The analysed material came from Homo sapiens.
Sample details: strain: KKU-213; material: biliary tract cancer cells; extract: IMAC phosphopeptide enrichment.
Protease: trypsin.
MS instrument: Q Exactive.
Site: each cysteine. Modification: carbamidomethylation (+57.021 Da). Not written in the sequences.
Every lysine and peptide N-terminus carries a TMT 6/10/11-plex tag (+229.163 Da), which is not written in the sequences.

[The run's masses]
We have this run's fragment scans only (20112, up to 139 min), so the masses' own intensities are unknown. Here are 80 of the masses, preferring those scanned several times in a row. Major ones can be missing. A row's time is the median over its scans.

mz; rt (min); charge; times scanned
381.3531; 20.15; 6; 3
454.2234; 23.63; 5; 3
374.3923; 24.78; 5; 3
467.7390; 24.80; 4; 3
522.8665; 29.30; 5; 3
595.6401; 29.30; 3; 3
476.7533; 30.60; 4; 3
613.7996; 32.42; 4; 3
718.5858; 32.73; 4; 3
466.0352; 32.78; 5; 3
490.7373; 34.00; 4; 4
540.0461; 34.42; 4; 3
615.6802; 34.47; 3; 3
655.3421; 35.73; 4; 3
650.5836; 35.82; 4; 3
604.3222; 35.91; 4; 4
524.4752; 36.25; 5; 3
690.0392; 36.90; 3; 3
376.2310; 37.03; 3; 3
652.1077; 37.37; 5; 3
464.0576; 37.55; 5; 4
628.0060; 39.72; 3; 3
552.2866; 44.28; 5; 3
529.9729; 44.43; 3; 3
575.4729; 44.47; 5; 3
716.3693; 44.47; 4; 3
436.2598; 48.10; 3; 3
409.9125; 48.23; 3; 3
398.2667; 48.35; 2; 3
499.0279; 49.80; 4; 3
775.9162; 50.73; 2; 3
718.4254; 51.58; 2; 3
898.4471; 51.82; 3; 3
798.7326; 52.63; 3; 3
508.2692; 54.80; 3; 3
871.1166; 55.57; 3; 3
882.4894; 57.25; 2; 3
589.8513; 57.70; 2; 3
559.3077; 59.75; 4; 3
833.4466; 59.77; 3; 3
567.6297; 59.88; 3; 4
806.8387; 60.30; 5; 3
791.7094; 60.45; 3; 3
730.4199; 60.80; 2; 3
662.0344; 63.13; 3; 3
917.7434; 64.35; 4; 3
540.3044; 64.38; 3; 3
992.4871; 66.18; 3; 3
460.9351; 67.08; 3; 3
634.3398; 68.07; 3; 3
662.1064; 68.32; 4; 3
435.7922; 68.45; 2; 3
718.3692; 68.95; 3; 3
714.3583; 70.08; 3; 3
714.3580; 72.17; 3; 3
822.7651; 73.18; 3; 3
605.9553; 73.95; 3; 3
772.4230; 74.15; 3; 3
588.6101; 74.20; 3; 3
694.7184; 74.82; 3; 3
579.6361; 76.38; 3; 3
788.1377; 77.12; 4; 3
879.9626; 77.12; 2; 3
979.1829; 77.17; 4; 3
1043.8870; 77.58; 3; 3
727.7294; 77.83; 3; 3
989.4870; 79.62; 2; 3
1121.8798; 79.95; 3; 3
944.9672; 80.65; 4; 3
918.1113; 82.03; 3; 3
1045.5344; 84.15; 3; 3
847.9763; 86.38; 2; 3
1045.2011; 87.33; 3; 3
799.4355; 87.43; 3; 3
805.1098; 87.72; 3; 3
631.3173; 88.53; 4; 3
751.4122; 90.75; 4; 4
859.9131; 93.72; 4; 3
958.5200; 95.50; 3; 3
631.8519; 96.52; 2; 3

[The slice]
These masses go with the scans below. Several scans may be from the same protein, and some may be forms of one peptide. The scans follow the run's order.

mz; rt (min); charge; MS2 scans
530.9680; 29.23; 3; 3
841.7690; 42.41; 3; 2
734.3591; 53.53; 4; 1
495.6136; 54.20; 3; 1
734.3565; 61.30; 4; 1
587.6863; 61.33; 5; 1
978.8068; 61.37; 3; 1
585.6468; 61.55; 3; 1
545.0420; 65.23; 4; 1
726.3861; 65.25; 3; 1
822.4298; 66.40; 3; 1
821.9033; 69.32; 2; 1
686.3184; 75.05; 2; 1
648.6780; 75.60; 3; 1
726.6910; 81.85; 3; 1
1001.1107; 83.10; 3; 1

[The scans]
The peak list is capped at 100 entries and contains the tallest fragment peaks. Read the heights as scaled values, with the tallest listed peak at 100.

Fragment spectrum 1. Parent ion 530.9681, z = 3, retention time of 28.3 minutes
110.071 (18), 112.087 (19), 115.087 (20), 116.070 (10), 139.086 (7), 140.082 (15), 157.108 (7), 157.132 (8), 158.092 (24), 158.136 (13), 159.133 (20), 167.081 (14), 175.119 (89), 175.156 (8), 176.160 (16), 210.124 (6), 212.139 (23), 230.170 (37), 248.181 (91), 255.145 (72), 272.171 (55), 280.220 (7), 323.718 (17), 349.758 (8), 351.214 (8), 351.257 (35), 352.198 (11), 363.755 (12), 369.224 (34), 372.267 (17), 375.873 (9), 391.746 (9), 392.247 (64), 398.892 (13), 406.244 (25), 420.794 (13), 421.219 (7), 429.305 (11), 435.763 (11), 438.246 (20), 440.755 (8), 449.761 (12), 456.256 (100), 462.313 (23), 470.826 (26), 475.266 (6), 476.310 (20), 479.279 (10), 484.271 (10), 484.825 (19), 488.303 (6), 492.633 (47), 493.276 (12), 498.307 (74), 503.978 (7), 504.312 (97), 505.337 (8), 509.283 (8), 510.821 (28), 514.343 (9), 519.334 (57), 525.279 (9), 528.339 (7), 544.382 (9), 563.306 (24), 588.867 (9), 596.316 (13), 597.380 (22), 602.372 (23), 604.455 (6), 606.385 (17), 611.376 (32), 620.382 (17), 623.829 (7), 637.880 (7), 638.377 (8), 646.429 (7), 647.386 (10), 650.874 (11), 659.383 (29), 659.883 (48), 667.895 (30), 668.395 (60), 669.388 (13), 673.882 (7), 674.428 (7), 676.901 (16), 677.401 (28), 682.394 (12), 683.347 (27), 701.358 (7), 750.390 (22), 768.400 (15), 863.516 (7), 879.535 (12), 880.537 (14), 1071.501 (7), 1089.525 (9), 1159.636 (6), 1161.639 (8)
Ions assigned:
175.12	y1
272.17	y2
456.26	y4
372.27	b2^2+
420.79	b3^2+
484.83	b4^2+
157.11	y1-18
158.09	y1-17
255.15	y2-17
438.25	y4-18
525.28	y5-98
750.39	y7-98
363.76	b2-17^2+
476.31	b4-17^2+
519.33	b5-98^2+
611.38	b7-98^2+
498.31	precursor-98^3+
112.09	imm(R-17)
230.17	intact tag
ID: KRPQS(ph)PSPR
Confidence: 0.75
Other possibilities: KRPQSPS(ph)PR (0.25)
Protein: Protein SCAF11 (SCAF11, Q99590)

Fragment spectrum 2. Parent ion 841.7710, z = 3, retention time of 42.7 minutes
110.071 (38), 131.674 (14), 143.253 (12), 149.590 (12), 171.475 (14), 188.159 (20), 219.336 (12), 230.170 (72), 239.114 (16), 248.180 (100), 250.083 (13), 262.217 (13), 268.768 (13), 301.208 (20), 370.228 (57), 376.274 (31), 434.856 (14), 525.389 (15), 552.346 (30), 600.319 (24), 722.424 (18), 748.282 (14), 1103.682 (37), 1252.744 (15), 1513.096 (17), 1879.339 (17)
Ions assigned: -
ID: not identified

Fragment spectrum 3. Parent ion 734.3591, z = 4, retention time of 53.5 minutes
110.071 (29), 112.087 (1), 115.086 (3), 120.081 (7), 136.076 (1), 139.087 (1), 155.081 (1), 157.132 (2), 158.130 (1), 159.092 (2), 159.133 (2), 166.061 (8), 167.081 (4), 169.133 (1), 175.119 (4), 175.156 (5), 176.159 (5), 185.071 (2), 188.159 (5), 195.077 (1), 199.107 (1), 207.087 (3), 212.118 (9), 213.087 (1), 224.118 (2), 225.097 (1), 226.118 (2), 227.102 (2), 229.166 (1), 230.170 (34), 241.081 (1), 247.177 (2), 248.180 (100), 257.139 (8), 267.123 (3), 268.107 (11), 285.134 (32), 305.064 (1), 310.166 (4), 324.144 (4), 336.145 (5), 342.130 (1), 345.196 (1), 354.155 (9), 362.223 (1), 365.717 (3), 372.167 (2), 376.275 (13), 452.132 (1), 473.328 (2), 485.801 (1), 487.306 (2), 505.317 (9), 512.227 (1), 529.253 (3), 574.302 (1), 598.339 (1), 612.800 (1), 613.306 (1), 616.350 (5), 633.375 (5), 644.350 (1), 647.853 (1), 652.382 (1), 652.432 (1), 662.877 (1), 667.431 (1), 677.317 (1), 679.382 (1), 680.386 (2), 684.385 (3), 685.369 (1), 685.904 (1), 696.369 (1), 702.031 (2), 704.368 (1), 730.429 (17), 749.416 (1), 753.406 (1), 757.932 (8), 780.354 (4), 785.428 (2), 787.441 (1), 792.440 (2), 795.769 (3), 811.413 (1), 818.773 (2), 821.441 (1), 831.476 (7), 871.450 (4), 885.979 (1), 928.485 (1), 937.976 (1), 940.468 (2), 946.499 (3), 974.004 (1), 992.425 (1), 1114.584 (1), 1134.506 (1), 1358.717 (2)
Ions assigned:
376.28	y1
505.32	y2
633.38	y3
730.43	y4
365.72	y4^2+
831.48	y5
946.50	y6
652.38	y7^2+
757.93	y9^2+
487.31	y2-18
616.35	y3-17
928.49	y6-18
749.42	y9-17^2+
792.44	y10-98^2+
684.39	internal-PNKD
110.07	imm(H)
120.08	imm(F)
159.09	imm(W)
230.17	intact tag
ID: FHS(ph)PSTTWS(ph)PNKDTPQEK
Confidence: 0.55
Other possibilities: FHSPST(ph)TWS(ph)PNKDTPQEK (0.15); FHSPS(ph)TTWS(ph)PNKDTPQEK (0.10); FHSPSTT(ph)WS(ph)PNKDTPQEK (0.10)
Protein: Protein SCAF11 (SCAF11, Q99590)

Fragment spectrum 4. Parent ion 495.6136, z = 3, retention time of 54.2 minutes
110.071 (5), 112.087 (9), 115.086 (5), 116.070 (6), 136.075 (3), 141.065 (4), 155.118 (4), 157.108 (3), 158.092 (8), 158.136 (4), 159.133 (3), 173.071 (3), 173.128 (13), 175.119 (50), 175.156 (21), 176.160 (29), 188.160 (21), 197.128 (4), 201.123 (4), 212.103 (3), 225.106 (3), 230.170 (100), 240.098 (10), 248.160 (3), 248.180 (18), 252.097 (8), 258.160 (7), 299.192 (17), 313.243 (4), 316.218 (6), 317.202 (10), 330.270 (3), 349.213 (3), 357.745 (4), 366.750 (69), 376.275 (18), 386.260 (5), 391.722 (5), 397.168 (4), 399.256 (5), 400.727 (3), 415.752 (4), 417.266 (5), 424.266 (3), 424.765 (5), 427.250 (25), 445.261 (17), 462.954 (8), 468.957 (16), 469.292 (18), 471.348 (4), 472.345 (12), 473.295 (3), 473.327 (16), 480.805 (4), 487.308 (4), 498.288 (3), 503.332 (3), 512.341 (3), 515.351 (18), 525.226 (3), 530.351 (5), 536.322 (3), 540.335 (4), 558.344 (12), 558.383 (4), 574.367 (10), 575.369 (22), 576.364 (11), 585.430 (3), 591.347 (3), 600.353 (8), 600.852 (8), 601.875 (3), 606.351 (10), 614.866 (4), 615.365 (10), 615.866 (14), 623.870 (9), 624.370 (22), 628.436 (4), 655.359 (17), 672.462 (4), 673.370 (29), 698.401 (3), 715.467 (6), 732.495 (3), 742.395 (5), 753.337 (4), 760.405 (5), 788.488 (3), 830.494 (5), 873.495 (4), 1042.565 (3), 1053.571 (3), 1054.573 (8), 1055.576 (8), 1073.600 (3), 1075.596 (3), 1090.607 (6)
Ions assigned:
175.12	y1
732.50	y4
366.75	y4^2+
424.27	y5^2+
480.81	y6^2+
397.17	b1
525.23	b2
753.34	b4
157.11	y1-18
158.09	y1-17
515.35	y2-17
628.44	y3-17
715.47	y4-17
357.75	y4-18^2+
830.49	y5-17
415.75	y5-17^2+
536.32	y7-17^2+
427.25	b2-98
540.34	b3-98
655.36	b4-98
742.40	b5-98
462.95	precursor-98^3+
558.38	internal-SLK
112.09	imm(R-17)
230.17	intact tag
ID: S(ph)QLDSLKR
Confidence: 0.99
Protein: Phosphatidate phosphatase LPIN1 (LPIN1, Q14693)

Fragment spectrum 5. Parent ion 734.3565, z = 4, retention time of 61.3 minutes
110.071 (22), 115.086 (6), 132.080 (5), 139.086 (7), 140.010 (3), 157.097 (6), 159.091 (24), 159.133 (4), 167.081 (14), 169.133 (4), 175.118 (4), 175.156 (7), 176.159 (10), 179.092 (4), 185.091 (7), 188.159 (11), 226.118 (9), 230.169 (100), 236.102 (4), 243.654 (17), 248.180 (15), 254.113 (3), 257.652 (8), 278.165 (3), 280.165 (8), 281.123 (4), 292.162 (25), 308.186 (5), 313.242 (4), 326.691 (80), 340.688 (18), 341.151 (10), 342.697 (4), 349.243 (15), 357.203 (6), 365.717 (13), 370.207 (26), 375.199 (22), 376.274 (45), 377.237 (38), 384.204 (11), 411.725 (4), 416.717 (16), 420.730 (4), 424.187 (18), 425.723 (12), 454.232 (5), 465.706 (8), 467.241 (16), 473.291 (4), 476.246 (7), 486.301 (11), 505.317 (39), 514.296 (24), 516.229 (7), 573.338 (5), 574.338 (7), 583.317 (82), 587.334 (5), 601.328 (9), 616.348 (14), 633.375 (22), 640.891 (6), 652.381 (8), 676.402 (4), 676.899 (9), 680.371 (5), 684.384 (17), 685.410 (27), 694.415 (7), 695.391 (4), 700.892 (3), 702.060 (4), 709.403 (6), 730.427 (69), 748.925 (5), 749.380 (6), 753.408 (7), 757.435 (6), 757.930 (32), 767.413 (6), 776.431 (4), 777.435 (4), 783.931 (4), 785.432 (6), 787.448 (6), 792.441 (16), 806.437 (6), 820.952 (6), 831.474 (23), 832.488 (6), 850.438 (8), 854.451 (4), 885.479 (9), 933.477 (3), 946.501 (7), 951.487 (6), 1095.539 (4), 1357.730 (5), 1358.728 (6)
Ions assigned:
376.27	y1
505.32	y2
633.38	y3
730.43	y4
365.72	y4^2+
831.47	y5
946.50	y6
652.38	y7^2+
709.40	y8^2+
757.93	y9^2+
377.24	b1
514.30	b2
257.65	b2^2+
341.15	b3^2+
616.35	y3-17
308.19	y3-18^2+
357.20	y4-17^2+
700.89	y8-17^2+
748.93	y9-18^2+
792.44	y10-98^2+
885.48	y11-98^2+
583.32	b3-98
292.16	b3-98^2+
680.37	b4-98
340.69	b4-98^2+
384.20	b5-98^2+
424.19	b5-18^2+
349.24	a1
486.30	a2
157.10	internal-PS-28
167.08	internal-PS-18
185.09	internal-PS
226.12	internal-PQ
473.29	internal-KD
574.34	internal-KDT
587.33	internal-NKD
684.38	internal-PNKD
785.43	internal-PNKDT
110.07	imm(H)
159.09	imm(W)
230.17	intact tag
ID: FHS(ph)PSTTWS(ph)PNKDTPQEK
Confidence: 0.95
Protein: Protein SCAF11 (SCAF11, Q99590)

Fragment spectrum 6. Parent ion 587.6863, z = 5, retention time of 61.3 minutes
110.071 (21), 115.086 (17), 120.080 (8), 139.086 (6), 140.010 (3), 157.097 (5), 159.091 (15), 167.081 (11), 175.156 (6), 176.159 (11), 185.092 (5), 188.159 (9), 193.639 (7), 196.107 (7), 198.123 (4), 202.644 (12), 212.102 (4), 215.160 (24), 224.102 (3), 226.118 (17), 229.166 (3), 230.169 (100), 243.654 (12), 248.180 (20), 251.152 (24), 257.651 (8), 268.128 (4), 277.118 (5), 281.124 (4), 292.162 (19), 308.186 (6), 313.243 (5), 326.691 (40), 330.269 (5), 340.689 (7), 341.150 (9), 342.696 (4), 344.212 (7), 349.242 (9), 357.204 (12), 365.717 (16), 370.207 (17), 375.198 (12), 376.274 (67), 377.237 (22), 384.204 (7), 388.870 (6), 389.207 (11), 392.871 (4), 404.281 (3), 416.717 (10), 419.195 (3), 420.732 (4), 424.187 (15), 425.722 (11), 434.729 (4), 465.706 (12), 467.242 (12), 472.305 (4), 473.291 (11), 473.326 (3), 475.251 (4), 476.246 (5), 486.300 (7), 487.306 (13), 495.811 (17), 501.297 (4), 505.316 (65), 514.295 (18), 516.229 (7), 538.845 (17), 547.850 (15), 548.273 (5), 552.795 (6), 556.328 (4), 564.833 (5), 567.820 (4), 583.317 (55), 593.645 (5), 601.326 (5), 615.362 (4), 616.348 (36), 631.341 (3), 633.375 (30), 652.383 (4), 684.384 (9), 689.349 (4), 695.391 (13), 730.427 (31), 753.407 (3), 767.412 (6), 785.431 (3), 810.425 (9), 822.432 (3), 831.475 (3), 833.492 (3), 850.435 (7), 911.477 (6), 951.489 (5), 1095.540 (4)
Same neutral mass as scan 5, at another charge and at about the same time. Recurring here: that scan's b3^2+, y1, y2, y3, y4, y4^2+, y5 and y7^2+.
Ions assigned:
376.27	y1
505.32	y2
633.38	y3
730.43	y4
365.72	y4^2+
831.48	y5
652.38	y7^2+
377.24	b1
514.30	b2
257.65	b2^2+
341.15	b3^2+
487.31	y2-18
615.36	y3-18
616.35	y3-17
308.19	y3-18^2+
357.20	y4-17^2+
583.32	b3-98
292.16	b3-98^2+
340.69	b4-98^2+
384.20	b5-98^2+
424.19	b5-18^2+
434.73	b6-98^2+
349.24	a1
486.30	a2
157.10	internal-PS-28
167.08	internal-PS-18
185.09	internal-PS
198.12	internal-PQ-28
212.10	internal-PN
226.12	internal-PQ
472.31	internal-NK
473.29	internal-KD
684.38	internal-PNKD
785.43	internal-PNKDT
110.07	imm(H)
120.08	imm(F)
159.09	imm(W)
230.17	intact tag
ID: FHS(ph)PSTTWS(ph)PNKDTPQEK
Confidence: 0.75
Other possibilities: FHS(ph)PSTT(ph)WSPNKDTPQEK (0.20)
Protein: Protein SCAF11 (SCAF11, Q99590)

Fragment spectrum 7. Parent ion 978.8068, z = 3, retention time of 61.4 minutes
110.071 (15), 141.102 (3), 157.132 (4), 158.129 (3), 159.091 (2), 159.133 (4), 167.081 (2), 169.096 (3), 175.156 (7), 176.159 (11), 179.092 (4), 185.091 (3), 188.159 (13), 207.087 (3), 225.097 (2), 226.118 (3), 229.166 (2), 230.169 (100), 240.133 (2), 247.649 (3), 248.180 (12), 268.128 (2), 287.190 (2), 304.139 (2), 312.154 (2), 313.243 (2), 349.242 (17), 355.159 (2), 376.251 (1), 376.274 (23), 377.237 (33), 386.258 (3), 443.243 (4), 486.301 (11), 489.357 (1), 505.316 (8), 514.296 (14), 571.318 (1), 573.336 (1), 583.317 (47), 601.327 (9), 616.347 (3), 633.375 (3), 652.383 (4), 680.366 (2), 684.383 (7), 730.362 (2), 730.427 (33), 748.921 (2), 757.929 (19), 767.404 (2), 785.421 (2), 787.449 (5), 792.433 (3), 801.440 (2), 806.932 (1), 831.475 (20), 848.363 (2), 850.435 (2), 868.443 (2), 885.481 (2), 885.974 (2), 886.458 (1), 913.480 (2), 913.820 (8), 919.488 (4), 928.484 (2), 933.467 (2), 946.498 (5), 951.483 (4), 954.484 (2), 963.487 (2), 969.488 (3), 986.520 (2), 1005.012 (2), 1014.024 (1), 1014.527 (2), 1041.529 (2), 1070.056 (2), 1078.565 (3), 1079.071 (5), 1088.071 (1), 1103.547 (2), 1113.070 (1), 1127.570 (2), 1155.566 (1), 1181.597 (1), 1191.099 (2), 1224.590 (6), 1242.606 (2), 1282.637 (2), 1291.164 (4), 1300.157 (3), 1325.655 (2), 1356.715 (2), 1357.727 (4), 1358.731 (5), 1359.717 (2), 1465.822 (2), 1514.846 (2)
Same neutral mass as scan 5, in a different charge state and at about the same time. A modification may sit on another residue here, which would move the fragments between the two sites. The peaks in common include scan 5's y1, y2, y3, y4, y5, y6, y7^2+ and y9^2+.
Ions assigned:
376.27	y1
505.32	y2
633.38	y3
730.43	y4
831.48	y5
946.50	y6
652.38	y7^2+
1514.85	y9
757.93	y9^2+
377.24	b1
514.30	b2
601.33	b3
886.46	b6
616.35	y3-17
928.48	y6-18
748.92	y9-18^2+
792.43	y10-98^2+
885.48	y11-98^2+
583.32	b3-18
680.37	b4-18
767.40	b5-18
868.44	b6-18
969.49	b7-98
1155.57	b8-98
349.24	a1
486.30	a2
573.34	a3
167.08	internal-SP-18
185.09	internal-SP
207.09	internal-HS-18
225.10	internal-HS
226.12	internal-PQ
355.16	internal-PQE
684.38	internal-PNKD
110.07	imm(H)
159.09	imm(W)
230.17	intact tag
ID: FHSPSTT(ph)WS(ph)PNKDTPQEK
Confidence: 0.65
Other possibilities: FHS(ph)PSTTWS(ph)PNKDTPQEK (0.20); FHSPS(ph)TTWS(ph)PNKDTPQEK (0.10)
Protein: Protein SCAF11 (SCAF11, Q99590)

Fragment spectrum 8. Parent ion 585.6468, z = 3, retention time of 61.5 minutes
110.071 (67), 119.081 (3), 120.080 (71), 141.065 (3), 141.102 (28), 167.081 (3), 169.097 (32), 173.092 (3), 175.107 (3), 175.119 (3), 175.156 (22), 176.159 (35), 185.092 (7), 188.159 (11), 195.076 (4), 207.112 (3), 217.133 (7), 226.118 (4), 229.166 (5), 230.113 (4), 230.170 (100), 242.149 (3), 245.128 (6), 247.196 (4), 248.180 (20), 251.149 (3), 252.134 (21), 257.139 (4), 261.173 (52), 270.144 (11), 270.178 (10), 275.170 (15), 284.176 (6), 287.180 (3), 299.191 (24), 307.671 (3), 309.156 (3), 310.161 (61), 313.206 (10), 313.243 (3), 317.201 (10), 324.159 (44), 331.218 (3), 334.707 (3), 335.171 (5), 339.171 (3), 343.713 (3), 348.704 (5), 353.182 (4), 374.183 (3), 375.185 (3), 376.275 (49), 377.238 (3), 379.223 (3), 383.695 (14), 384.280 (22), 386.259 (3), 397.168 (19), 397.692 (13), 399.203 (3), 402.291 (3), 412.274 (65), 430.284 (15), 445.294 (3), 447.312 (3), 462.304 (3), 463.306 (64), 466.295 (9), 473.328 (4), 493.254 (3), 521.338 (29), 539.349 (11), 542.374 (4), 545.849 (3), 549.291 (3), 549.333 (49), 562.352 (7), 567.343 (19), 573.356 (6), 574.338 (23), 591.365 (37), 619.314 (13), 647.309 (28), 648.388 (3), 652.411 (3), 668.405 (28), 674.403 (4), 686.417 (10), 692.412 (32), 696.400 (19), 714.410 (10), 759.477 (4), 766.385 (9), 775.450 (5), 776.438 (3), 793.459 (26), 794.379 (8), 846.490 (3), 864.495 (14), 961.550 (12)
Ions assigned:
376.28	y1
463.31	y2
591.37	y3
692.41	y4
793.46	y5
864.50	y6
961.55	y7
397.17	b1
647.31	b3
324.16	b3^2+
794.38	b4
397.69	b4^2+
445.29	y2-18
573.36	y3-18
574.34	y3-17
287.18	y3-18^2+
674.40	y4-18
775.45	y5-18
776.44	y5-17
846.49	y6-18
412.27	b2-98
549.33	b3-98
275.17	b3-98^2+
696.40	b4-98
348.70	b4-98^2+
619.31	a3
766.39	a4
141.10	internal-PA-28
169.10	internal-PA
173.09	internal-AT
217.13	internal-FP-28
230.11	internal-TQ
245.13	internal-FP
251.15	internal-LH
252.13	internal-PAT-18
270.14	internal-PAT
110.07	imm(H)
120.08	imm(F)
230.17	intact tag
ID: S(ph)LHFPATTQSK
Confidence: 0.99
Protein: Exophilin-5 (EXPH5, Q8NEV8)

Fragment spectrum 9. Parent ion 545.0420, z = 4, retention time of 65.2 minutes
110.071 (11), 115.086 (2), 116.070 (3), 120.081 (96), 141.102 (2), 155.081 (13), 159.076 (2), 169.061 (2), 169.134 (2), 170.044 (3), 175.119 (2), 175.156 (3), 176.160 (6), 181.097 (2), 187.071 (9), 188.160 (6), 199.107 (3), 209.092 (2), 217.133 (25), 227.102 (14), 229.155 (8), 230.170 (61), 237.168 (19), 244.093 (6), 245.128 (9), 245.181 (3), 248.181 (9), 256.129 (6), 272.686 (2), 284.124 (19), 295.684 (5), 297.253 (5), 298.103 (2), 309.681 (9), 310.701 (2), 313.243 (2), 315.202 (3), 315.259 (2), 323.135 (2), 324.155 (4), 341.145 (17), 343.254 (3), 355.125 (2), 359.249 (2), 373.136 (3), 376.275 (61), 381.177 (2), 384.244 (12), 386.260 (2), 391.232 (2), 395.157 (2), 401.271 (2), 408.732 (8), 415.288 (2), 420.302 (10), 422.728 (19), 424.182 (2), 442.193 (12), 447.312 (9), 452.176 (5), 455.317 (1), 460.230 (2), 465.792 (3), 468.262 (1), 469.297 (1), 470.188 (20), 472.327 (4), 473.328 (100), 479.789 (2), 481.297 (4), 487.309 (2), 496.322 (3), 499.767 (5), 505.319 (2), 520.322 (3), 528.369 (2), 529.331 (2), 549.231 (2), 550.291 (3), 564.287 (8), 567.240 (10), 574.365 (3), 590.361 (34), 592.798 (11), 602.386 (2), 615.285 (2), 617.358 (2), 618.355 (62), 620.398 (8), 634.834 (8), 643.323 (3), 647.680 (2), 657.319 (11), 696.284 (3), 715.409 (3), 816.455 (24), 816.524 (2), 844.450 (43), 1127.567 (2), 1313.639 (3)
Ions assigned:
376.28	y1
473.33	y2
237.17	y2^2+
620.40	y3
310.70	y3^2+
384.24	b2
481.30	b3
618.36	b4
309.68	b4^2+
715.41	b5
844.45	b6
422.73	b6^2+
499.77	b8^2+
1127.57	b9
564.29	b9^2+
592.80	b10^2+
1313.64	b11
657.32	b11^2+
359.25	y1-17
455.32	y2-18
602.39	y3-18
590.36	a4
816.46	a6
155.08	internal-GP
159.08	internal-GE-28
169.06	internal-GE-18
187.07	internal-GE
199.11	internal-PE-28
209.09	internal-PE-18
217.13	internal-PF-28
227.10	internal-PE
244.09	internal-GEG
245.13	internal-PF
284.12	internal-EPG
324.16	internal-PEP
341.15	internal-PGEG
373.14	internal-GEGE
381.18	internal-PEPG
470.19	internal-PGEGE
567.24	internal-PEPGEG
615.29	internal-PHPEPG
110.07	imm(H)
120.08	imm(F)
230.17	intact tag
ID: PGPHPEPGEGEPFFPK
Confidence: 0.99
Protein: Sodium/hydrogen exchanger 1 (SLC9A1, P19634)

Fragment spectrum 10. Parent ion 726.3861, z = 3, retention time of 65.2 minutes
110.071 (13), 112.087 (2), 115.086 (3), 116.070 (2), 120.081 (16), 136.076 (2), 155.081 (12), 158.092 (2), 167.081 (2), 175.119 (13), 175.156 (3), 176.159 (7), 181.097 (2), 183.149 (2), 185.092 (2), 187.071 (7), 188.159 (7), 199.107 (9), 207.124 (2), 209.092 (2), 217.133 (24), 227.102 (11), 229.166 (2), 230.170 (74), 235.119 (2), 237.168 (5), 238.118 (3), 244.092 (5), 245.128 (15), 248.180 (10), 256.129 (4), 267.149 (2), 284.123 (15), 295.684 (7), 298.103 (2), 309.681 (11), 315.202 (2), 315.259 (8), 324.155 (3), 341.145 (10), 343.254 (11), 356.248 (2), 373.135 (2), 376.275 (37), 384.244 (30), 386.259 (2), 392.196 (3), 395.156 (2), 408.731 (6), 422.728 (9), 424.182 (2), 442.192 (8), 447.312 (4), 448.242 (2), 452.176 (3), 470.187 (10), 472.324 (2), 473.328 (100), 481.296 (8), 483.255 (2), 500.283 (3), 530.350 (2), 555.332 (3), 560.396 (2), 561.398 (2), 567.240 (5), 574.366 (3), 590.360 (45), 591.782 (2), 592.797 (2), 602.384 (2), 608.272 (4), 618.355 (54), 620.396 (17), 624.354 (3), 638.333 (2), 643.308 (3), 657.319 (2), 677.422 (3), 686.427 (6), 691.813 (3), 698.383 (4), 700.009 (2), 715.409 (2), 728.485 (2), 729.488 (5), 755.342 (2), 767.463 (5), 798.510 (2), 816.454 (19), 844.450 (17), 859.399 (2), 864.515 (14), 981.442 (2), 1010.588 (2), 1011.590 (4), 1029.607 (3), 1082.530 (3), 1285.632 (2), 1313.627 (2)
Same neutral mass as scan 9, at another charge and at about the same time. Shared peaks include that scan's b6^2+, b10^2+, b11, b11^2+, y1, y2, y2^2+ and y3.
Ions assigned:
376.28	y1
473.33	y2
237.17	y2^2+
620.40	y3
767.46	y4
864.52	y5
384.24	b2
481.30	b3
618.36	b4
309.68	b4^2+
715.41	b5
844.45	b6
422.73	b6^2+
592.80	b10^2+
1313.63	b11
657.32	b11^2+
602.38	y3-18
356.25	a2
590.36	a4
816.45	a6
1285.63	a11
155.08	internal-GP
187.07	internal-GE
199.11	internal-PE-28
207.12	internal-PH-28
209.09	internal-PE-18
217.13	internal-PF-28
227.10	internal-PE
235.12	internal-PH
244.09	internal-GEG
245.13	internal-PF
284.12	internal-EPG
324.16	internal-PEP
341.15	internal-PGEG
373.14	internal-GEGE
392.20	internal-PFF
470.19	internal-PGEGE
567.24	internal-PEPGEG
110.07	imm(H)
120.08	imm(F)
230.17	intact tag
ID: PGPHPEPGEGEPFFPK
Confidence: 0.99
Protein: Sodium/hydrogen exchanger 1 (SLC9A1, P19634)

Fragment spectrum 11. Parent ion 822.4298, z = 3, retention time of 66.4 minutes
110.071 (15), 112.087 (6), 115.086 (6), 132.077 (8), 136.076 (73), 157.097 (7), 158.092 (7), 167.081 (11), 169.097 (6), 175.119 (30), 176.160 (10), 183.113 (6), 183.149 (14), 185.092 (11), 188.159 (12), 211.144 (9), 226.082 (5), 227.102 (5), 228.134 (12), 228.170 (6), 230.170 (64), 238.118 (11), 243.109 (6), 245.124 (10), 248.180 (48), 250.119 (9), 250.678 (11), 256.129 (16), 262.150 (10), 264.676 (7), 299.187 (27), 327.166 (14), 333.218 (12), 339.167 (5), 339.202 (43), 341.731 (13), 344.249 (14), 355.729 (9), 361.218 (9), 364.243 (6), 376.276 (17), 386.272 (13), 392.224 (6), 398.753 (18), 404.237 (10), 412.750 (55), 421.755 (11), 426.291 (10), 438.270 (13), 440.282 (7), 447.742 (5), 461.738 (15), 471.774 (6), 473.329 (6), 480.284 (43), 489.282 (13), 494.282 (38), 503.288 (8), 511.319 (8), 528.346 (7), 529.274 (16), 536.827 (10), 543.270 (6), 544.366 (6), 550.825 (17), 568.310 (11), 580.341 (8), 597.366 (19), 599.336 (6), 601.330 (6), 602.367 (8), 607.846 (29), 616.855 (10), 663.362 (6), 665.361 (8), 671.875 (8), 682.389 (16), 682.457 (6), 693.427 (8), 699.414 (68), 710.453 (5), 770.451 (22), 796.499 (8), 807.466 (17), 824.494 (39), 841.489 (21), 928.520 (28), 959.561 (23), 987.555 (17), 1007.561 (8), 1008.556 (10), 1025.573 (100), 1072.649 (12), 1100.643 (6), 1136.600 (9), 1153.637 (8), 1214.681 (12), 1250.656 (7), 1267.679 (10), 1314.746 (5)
Ions assigned:
175.12	y1
262.15	y2
361.22	y3
489.28	y4
602.37	y5
699.41	y6
770.45	y7
841.49	y8
928.52	y9
1025.57	y10
1153.64	y11
1267.68	y12
386.27	b1
528.35	b3
264.68	b3^2+
461.74	b6^2+
543.27	b7^2+
158.09	y1-17
245.12	y2-17
682.39	y6-17
1007.56	y10-18
1136.60	y11-17
568.31	y11-18^2+
1250.66	y12-17
440.28	b2-17
511.32	b3-17
597.37	b4-98
299.19	b4-98^2+
339.17	b4-18^2+
710.45	b5-98
355.73	b5-98^2+
824.49	b6-98
412.75	b6-98^2+
987.56	b7-98
494.28	b7-98^2+
1100.64	b8-98
550.83	b8-98^2+
1214.68	b9-98
607.85	b9-98^2+
671.88	b10-98^2+
157.10	internal-PS-28
167.08	internal-PS-18
169.10	internal-AP
183.15	internal-PL-28
185.09	internal-PS
211.14	internal-PL
228.13	internal-LN
238.12	internal-PSA-18
243.11	internal-NQ
256.13	internal-PSA
327.17	internal-PSAA
339.20	internal-PLQ
438.27	internal-PLQV
112.09	imm(R-17)
136.08	imm(Y)
230.17	intact tag
1008.56	y10-18 iso1
ID: RAAS(ph)LNYLNQPSAAPLQVSR
Confidence: 0.90
Protein: Kinesin light chain 4 (KLC4, Q9NSK0)

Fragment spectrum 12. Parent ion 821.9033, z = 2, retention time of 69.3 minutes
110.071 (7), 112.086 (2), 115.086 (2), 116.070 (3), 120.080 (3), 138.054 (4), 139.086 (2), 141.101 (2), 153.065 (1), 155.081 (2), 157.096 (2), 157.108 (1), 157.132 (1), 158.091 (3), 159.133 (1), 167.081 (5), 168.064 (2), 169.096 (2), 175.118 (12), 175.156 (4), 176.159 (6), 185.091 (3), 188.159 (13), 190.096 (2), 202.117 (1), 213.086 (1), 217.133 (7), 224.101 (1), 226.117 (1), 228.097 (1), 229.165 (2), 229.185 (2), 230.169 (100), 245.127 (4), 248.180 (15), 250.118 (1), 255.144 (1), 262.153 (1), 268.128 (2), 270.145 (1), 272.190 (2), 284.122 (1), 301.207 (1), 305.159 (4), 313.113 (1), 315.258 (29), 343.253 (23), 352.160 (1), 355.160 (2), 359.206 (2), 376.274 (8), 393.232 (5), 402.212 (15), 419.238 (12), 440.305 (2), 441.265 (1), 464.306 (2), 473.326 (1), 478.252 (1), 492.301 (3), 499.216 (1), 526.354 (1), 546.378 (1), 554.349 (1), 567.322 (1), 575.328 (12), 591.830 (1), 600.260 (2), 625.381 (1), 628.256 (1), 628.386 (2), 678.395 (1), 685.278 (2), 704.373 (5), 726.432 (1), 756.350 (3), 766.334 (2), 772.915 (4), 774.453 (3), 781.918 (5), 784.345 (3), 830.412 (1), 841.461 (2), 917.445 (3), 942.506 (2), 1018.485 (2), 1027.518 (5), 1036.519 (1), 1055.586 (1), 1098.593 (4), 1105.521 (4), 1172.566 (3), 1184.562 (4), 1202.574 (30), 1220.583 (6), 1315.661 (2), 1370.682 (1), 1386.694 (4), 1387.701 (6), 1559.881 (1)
Ions assigned:
175.12	y1
419.24	y3
575.33	y5
704.37	y6
343.25	b1
440.31	b2
628.39	b4
157.11	y1-18
158.09	y1-17
305.16	y2-17
402.21	y3-17
830.41	y8-98
917.45	y9-98
1018.49	y10-98
1105.52	y11-98
1202.57	y12-98
841.46	b7-98
1027.52	b9-98
315.26	a1
772.92	precursor-98^2+
112.09	imm(R-17)
120.08	imm(F)
230.17	intact tag
ID: LPSTSGS(ph)EGVPFR
Confidence: 0.65
Other possibilities: LPSTS(ph)GSEGVPFR (0.35)
Protein: Ephrin type-A receptor 2 (EPHA2, P29317)

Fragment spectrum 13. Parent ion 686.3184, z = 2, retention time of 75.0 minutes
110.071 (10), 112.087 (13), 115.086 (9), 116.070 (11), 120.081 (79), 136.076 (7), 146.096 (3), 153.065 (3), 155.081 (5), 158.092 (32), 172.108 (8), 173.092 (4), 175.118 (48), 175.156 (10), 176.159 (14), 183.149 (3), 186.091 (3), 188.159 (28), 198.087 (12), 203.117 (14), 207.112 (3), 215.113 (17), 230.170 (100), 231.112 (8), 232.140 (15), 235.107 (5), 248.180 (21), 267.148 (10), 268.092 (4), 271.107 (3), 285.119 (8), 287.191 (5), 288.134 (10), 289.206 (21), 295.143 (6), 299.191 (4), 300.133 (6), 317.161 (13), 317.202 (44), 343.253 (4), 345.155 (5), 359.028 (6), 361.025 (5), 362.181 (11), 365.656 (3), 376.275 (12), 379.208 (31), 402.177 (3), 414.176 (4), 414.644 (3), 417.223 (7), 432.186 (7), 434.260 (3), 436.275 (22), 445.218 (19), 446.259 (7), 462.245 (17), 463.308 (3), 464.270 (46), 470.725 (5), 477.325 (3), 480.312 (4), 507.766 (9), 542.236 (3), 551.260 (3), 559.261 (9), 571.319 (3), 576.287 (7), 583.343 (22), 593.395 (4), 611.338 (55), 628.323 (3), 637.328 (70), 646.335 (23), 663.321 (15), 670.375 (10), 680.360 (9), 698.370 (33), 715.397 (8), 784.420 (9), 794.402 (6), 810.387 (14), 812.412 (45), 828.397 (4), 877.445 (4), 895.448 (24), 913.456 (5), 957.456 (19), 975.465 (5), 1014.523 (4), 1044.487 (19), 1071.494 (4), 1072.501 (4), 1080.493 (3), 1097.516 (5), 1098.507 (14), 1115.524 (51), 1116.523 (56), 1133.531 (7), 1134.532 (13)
Ions assigned:
175.12	y1
232.14	y2
379.21	y3
317.20	b1
464.27	b2
611.34	b3
698.37	b4
812.41	b5
158.09	y1-17
215.11	y2-17
362.18	y3-17
462.25	y4-98
576.29	y5-98
663.32	y6-98
810.39	y7-98
957.46	y8-98
446.26	b2-18
680.36	b4-18
794.40	b5-18
895.45	b6-98
289.21	a1
436.28	a2
583.34	a3
670.38	a4
784.42	a5
637.33	precursor-98^2+
207.11	internal-FS-28
235.11	internal-FS
267.15	internal-FF-28
295.14	internal-FF
112.09	imm(R-17)
120.08	imm(F)
230.17	intact tag
ID: SFFSNT(ph)FGR
Confidence: 0.99
Protein: Exophilin-5 (EXPH5, Q8NEV8)

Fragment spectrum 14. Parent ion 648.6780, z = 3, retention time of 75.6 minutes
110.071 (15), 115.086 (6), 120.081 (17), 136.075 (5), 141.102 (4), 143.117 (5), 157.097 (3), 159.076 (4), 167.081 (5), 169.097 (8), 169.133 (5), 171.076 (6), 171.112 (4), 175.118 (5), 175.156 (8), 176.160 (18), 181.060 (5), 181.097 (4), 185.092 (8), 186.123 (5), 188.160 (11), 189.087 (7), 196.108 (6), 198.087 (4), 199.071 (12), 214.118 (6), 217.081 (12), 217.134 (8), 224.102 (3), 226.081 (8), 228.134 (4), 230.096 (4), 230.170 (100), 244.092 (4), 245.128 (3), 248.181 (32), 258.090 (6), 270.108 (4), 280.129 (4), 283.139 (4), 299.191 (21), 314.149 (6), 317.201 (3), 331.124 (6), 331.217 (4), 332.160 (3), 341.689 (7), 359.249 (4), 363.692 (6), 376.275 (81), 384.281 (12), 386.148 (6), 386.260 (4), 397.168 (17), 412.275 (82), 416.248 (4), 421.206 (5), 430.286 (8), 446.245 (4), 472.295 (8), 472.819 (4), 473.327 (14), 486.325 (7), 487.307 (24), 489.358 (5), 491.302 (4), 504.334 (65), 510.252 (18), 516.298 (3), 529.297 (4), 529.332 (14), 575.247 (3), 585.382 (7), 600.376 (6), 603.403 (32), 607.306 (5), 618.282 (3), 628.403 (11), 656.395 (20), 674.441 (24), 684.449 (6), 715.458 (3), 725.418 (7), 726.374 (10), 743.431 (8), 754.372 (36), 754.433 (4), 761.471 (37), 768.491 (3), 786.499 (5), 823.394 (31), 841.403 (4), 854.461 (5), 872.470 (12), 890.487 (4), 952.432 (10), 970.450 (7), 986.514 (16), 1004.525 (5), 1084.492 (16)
Ions assigned:
376.28	y1
504.33	y2
603.40	y3
674.44	y4
761.47	y5
397.17	b1
510.25	b2
607.31	b3
754.37	b4
841.40	b5
970.45	b6
1084.49	b7
359.25	y1-17
486.33	y2-18
487.31	y2-17
412.28	b2-98
656.40	b4-98
743.43	b5-98
823.39	b5-18
872.47	b6-98
952.43	b6-18
986.51	b7-98
726.37	a4
143.12	internal-AV-28
159.08	internal-SA
171.11	internal-AV
186.12	internal-NV-28
189.09	internal-SE-28
199.07	internal-SE-18
214.12	internal-NV
217.08	internal-SE
217.13	internal-PF-28
226.08	internal-EN-18
228.13	internal-VQ
244.09	internal-EN
245.13	internal-PF
314.15	internal-PFS-18
331.12	internal-SEN
332.16	internal-PFS
575.25	internal-PFSEN
120.08	imm(F)
230.17	intact tag
ID: S(ph)LPFSENVSAVQK
Confidence: 0.99
Protein: Serine/threonine-protein kinase N2 (PKN2, Q16513)

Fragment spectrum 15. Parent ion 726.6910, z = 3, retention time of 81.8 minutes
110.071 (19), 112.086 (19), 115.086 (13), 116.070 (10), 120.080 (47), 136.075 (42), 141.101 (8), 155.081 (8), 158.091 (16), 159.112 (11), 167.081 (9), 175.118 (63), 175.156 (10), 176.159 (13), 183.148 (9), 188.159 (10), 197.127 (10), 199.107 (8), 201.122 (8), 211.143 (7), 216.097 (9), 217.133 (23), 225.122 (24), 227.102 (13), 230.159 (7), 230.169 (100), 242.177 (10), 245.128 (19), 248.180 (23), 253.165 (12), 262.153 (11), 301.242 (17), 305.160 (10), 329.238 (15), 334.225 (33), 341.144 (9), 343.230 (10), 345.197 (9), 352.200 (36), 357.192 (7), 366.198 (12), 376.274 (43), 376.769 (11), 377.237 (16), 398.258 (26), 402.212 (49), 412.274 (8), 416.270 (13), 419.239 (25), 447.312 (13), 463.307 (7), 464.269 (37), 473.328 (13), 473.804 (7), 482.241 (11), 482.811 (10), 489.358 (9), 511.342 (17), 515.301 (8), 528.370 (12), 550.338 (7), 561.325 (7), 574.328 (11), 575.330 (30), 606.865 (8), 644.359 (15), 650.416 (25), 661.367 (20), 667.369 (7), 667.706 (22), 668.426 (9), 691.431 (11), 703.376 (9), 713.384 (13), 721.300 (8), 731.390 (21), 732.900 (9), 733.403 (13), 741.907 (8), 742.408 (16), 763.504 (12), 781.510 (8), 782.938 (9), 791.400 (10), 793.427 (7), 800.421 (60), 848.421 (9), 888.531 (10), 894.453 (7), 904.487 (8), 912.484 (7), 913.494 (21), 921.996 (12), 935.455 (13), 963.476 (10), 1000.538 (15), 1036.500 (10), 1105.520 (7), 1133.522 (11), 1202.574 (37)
Ions assigned:
175.12	y1
419.24	y3
575.33	y5
791.40	y7
848.42	y8
935.46	y9
329.24	b1
416.27	b2
343.23	b4^2+
158.09	y1-17
305.16	y2-17
402.21	y3-17
398.26	b2-18
511.34	b3-18
668.43	b4-17
334.23	b4-18^2+
781.51	b5-17
482.81	b7-98^2+
301.24	a1
112.09	imm(R-17)
120.08	imm(F)
230.17	intact tag
ID: VSIRLPS(ph)T(ph)SGSEGVPFR
Confidence: 0.85
Other possibilities: VS(ph)IRLPS(ph)TSGSEGVPFR (0.05)
Protein: Ephrin type-A receptor 2 (EPHA2, P29317)

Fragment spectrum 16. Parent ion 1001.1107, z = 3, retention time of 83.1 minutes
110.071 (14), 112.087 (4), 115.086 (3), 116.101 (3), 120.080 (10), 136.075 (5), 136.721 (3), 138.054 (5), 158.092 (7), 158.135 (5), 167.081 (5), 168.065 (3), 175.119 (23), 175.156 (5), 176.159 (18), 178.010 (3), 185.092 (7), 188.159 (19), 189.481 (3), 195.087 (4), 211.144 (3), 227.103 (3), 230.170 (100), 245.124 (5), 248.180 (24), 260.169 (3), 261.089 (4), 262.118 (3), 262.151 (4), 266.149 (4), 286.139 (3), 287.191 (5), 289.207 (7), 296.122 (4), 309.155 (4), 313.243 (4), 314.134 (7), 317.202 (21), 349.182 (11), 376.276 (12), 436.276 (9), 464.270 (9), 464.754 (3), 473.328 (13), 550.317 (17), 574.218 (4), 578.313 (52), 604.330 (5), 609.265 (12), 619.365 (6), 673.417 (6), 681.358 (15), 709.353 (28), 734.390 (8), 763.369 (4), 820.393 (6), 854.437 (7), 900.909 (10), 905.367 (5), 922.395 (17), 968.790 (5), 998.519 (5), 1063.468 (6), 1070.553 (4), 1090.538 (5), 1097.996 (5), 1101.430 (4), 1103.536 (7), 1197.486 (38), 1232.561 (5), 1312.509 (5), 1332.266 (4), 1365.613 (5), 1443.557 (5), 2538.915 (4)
Ions assigned:
175.12	y1
262.15	y2
349.18	y3
609.27	y5
922.40	y8
1197.49	y11
1312.51	y12
1443.56	y13
900.91	y14^2+
317.20	b1
464.27	b2
578.31	b3
709.35	b4
158.09	y1-17
245.12	y2-17
905.37	y8-17
1098.00	y18-98^2+
1103.54	b8-98
289.21	a1
436.28	a2
550.32	a3
681.36	a4
167.08	internal-PS-18
185.09	internal-PS
261.09	internal-EM
262.12	internal-FN
296.12	internal-PSE-18
314.13	internal-PSE
574.22	internal-PSEME
604.33	internal-DKM
112.09	imm(R-17)
120.08	imm(F)
230.17	intact tag
ID: SFNMPS(ph)LDKMDGSMPSEMESSR
Confidence: 0.99
Protein: Melanoma inhibitory activity protein 2 (MIA2, Q96PC5) (or a close relative)

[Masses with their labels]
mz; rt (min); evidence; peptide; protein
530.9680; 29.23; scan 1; KRPQS(ph)PSPR (site uncertain); SCAF11
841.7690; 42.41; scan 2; unassigned; -
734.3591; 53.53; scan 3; FHS(ph)PSTTWS(ph)PNKDTPQEK (site uncertain); SCAF11
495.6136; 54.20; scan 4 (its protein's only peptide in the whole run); S(ph)QLDSLKR; LPIN1 (rests on one peptide)
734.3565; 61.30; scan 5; FHS(ph)PSTTWS(ph)PNKDTPQEK; SCAF11
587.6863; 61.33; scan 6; FHS(ph)PSTTWS(ph)PNKDTPQEK (site uncertain); SCAF11
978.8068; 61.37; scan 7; FHSPSTT(ph)WS(ph)PNKDTPQEK (site uncertain); SCAF11
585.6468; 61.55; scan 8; S(ph)LHFPATTQSK; EXPH5
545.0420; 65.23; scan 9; PGPHPEPGEGEPFFPK; SLC9A1
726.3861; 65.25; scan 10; PGPHPEPGEGEPFFPK; SLC9A1
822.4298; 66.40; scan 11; RAAS(ph)LNYLNQPSAAPLQVSR; KLC4
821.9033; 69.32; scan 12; LPSTSGS(ph)EGVPFR (site uncertain); EPHA2
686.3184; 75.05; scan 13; SFFSNT(ph)FGR; EXPH5
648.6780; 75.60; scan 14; S(ph)LPFSENVSAVQK; PKN2
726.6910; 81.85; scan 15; VSIRLPS(ph)T(ph)SGSEGVPFR (site uncertain); EPHA2
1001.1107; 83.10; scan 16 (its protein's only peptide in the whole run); SFNMPS(ph)LDKMDGSMPSEMESSR; MIA2 (or a close relative) (rests on one peptide)

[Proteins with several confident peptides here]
- Scans 1, 3, 5, 6 and 7: 2 peptides of Protein SCAF11 (SCAF11, Q99590). These scans cover residues 794-820 of its 1463 residues.
- Scans 8 and 13: 2 peptides of Exophilin-5 (EXPH5, Q8NEV8). These scans cover residues 341-351 and 460-468 of its 1989 residues.
- Scans 12 and 15: 2 peptides of Ephrin type-A receptor 2 (EPHA2, P29317). These scans cover residues 891-907 of its 976 residues.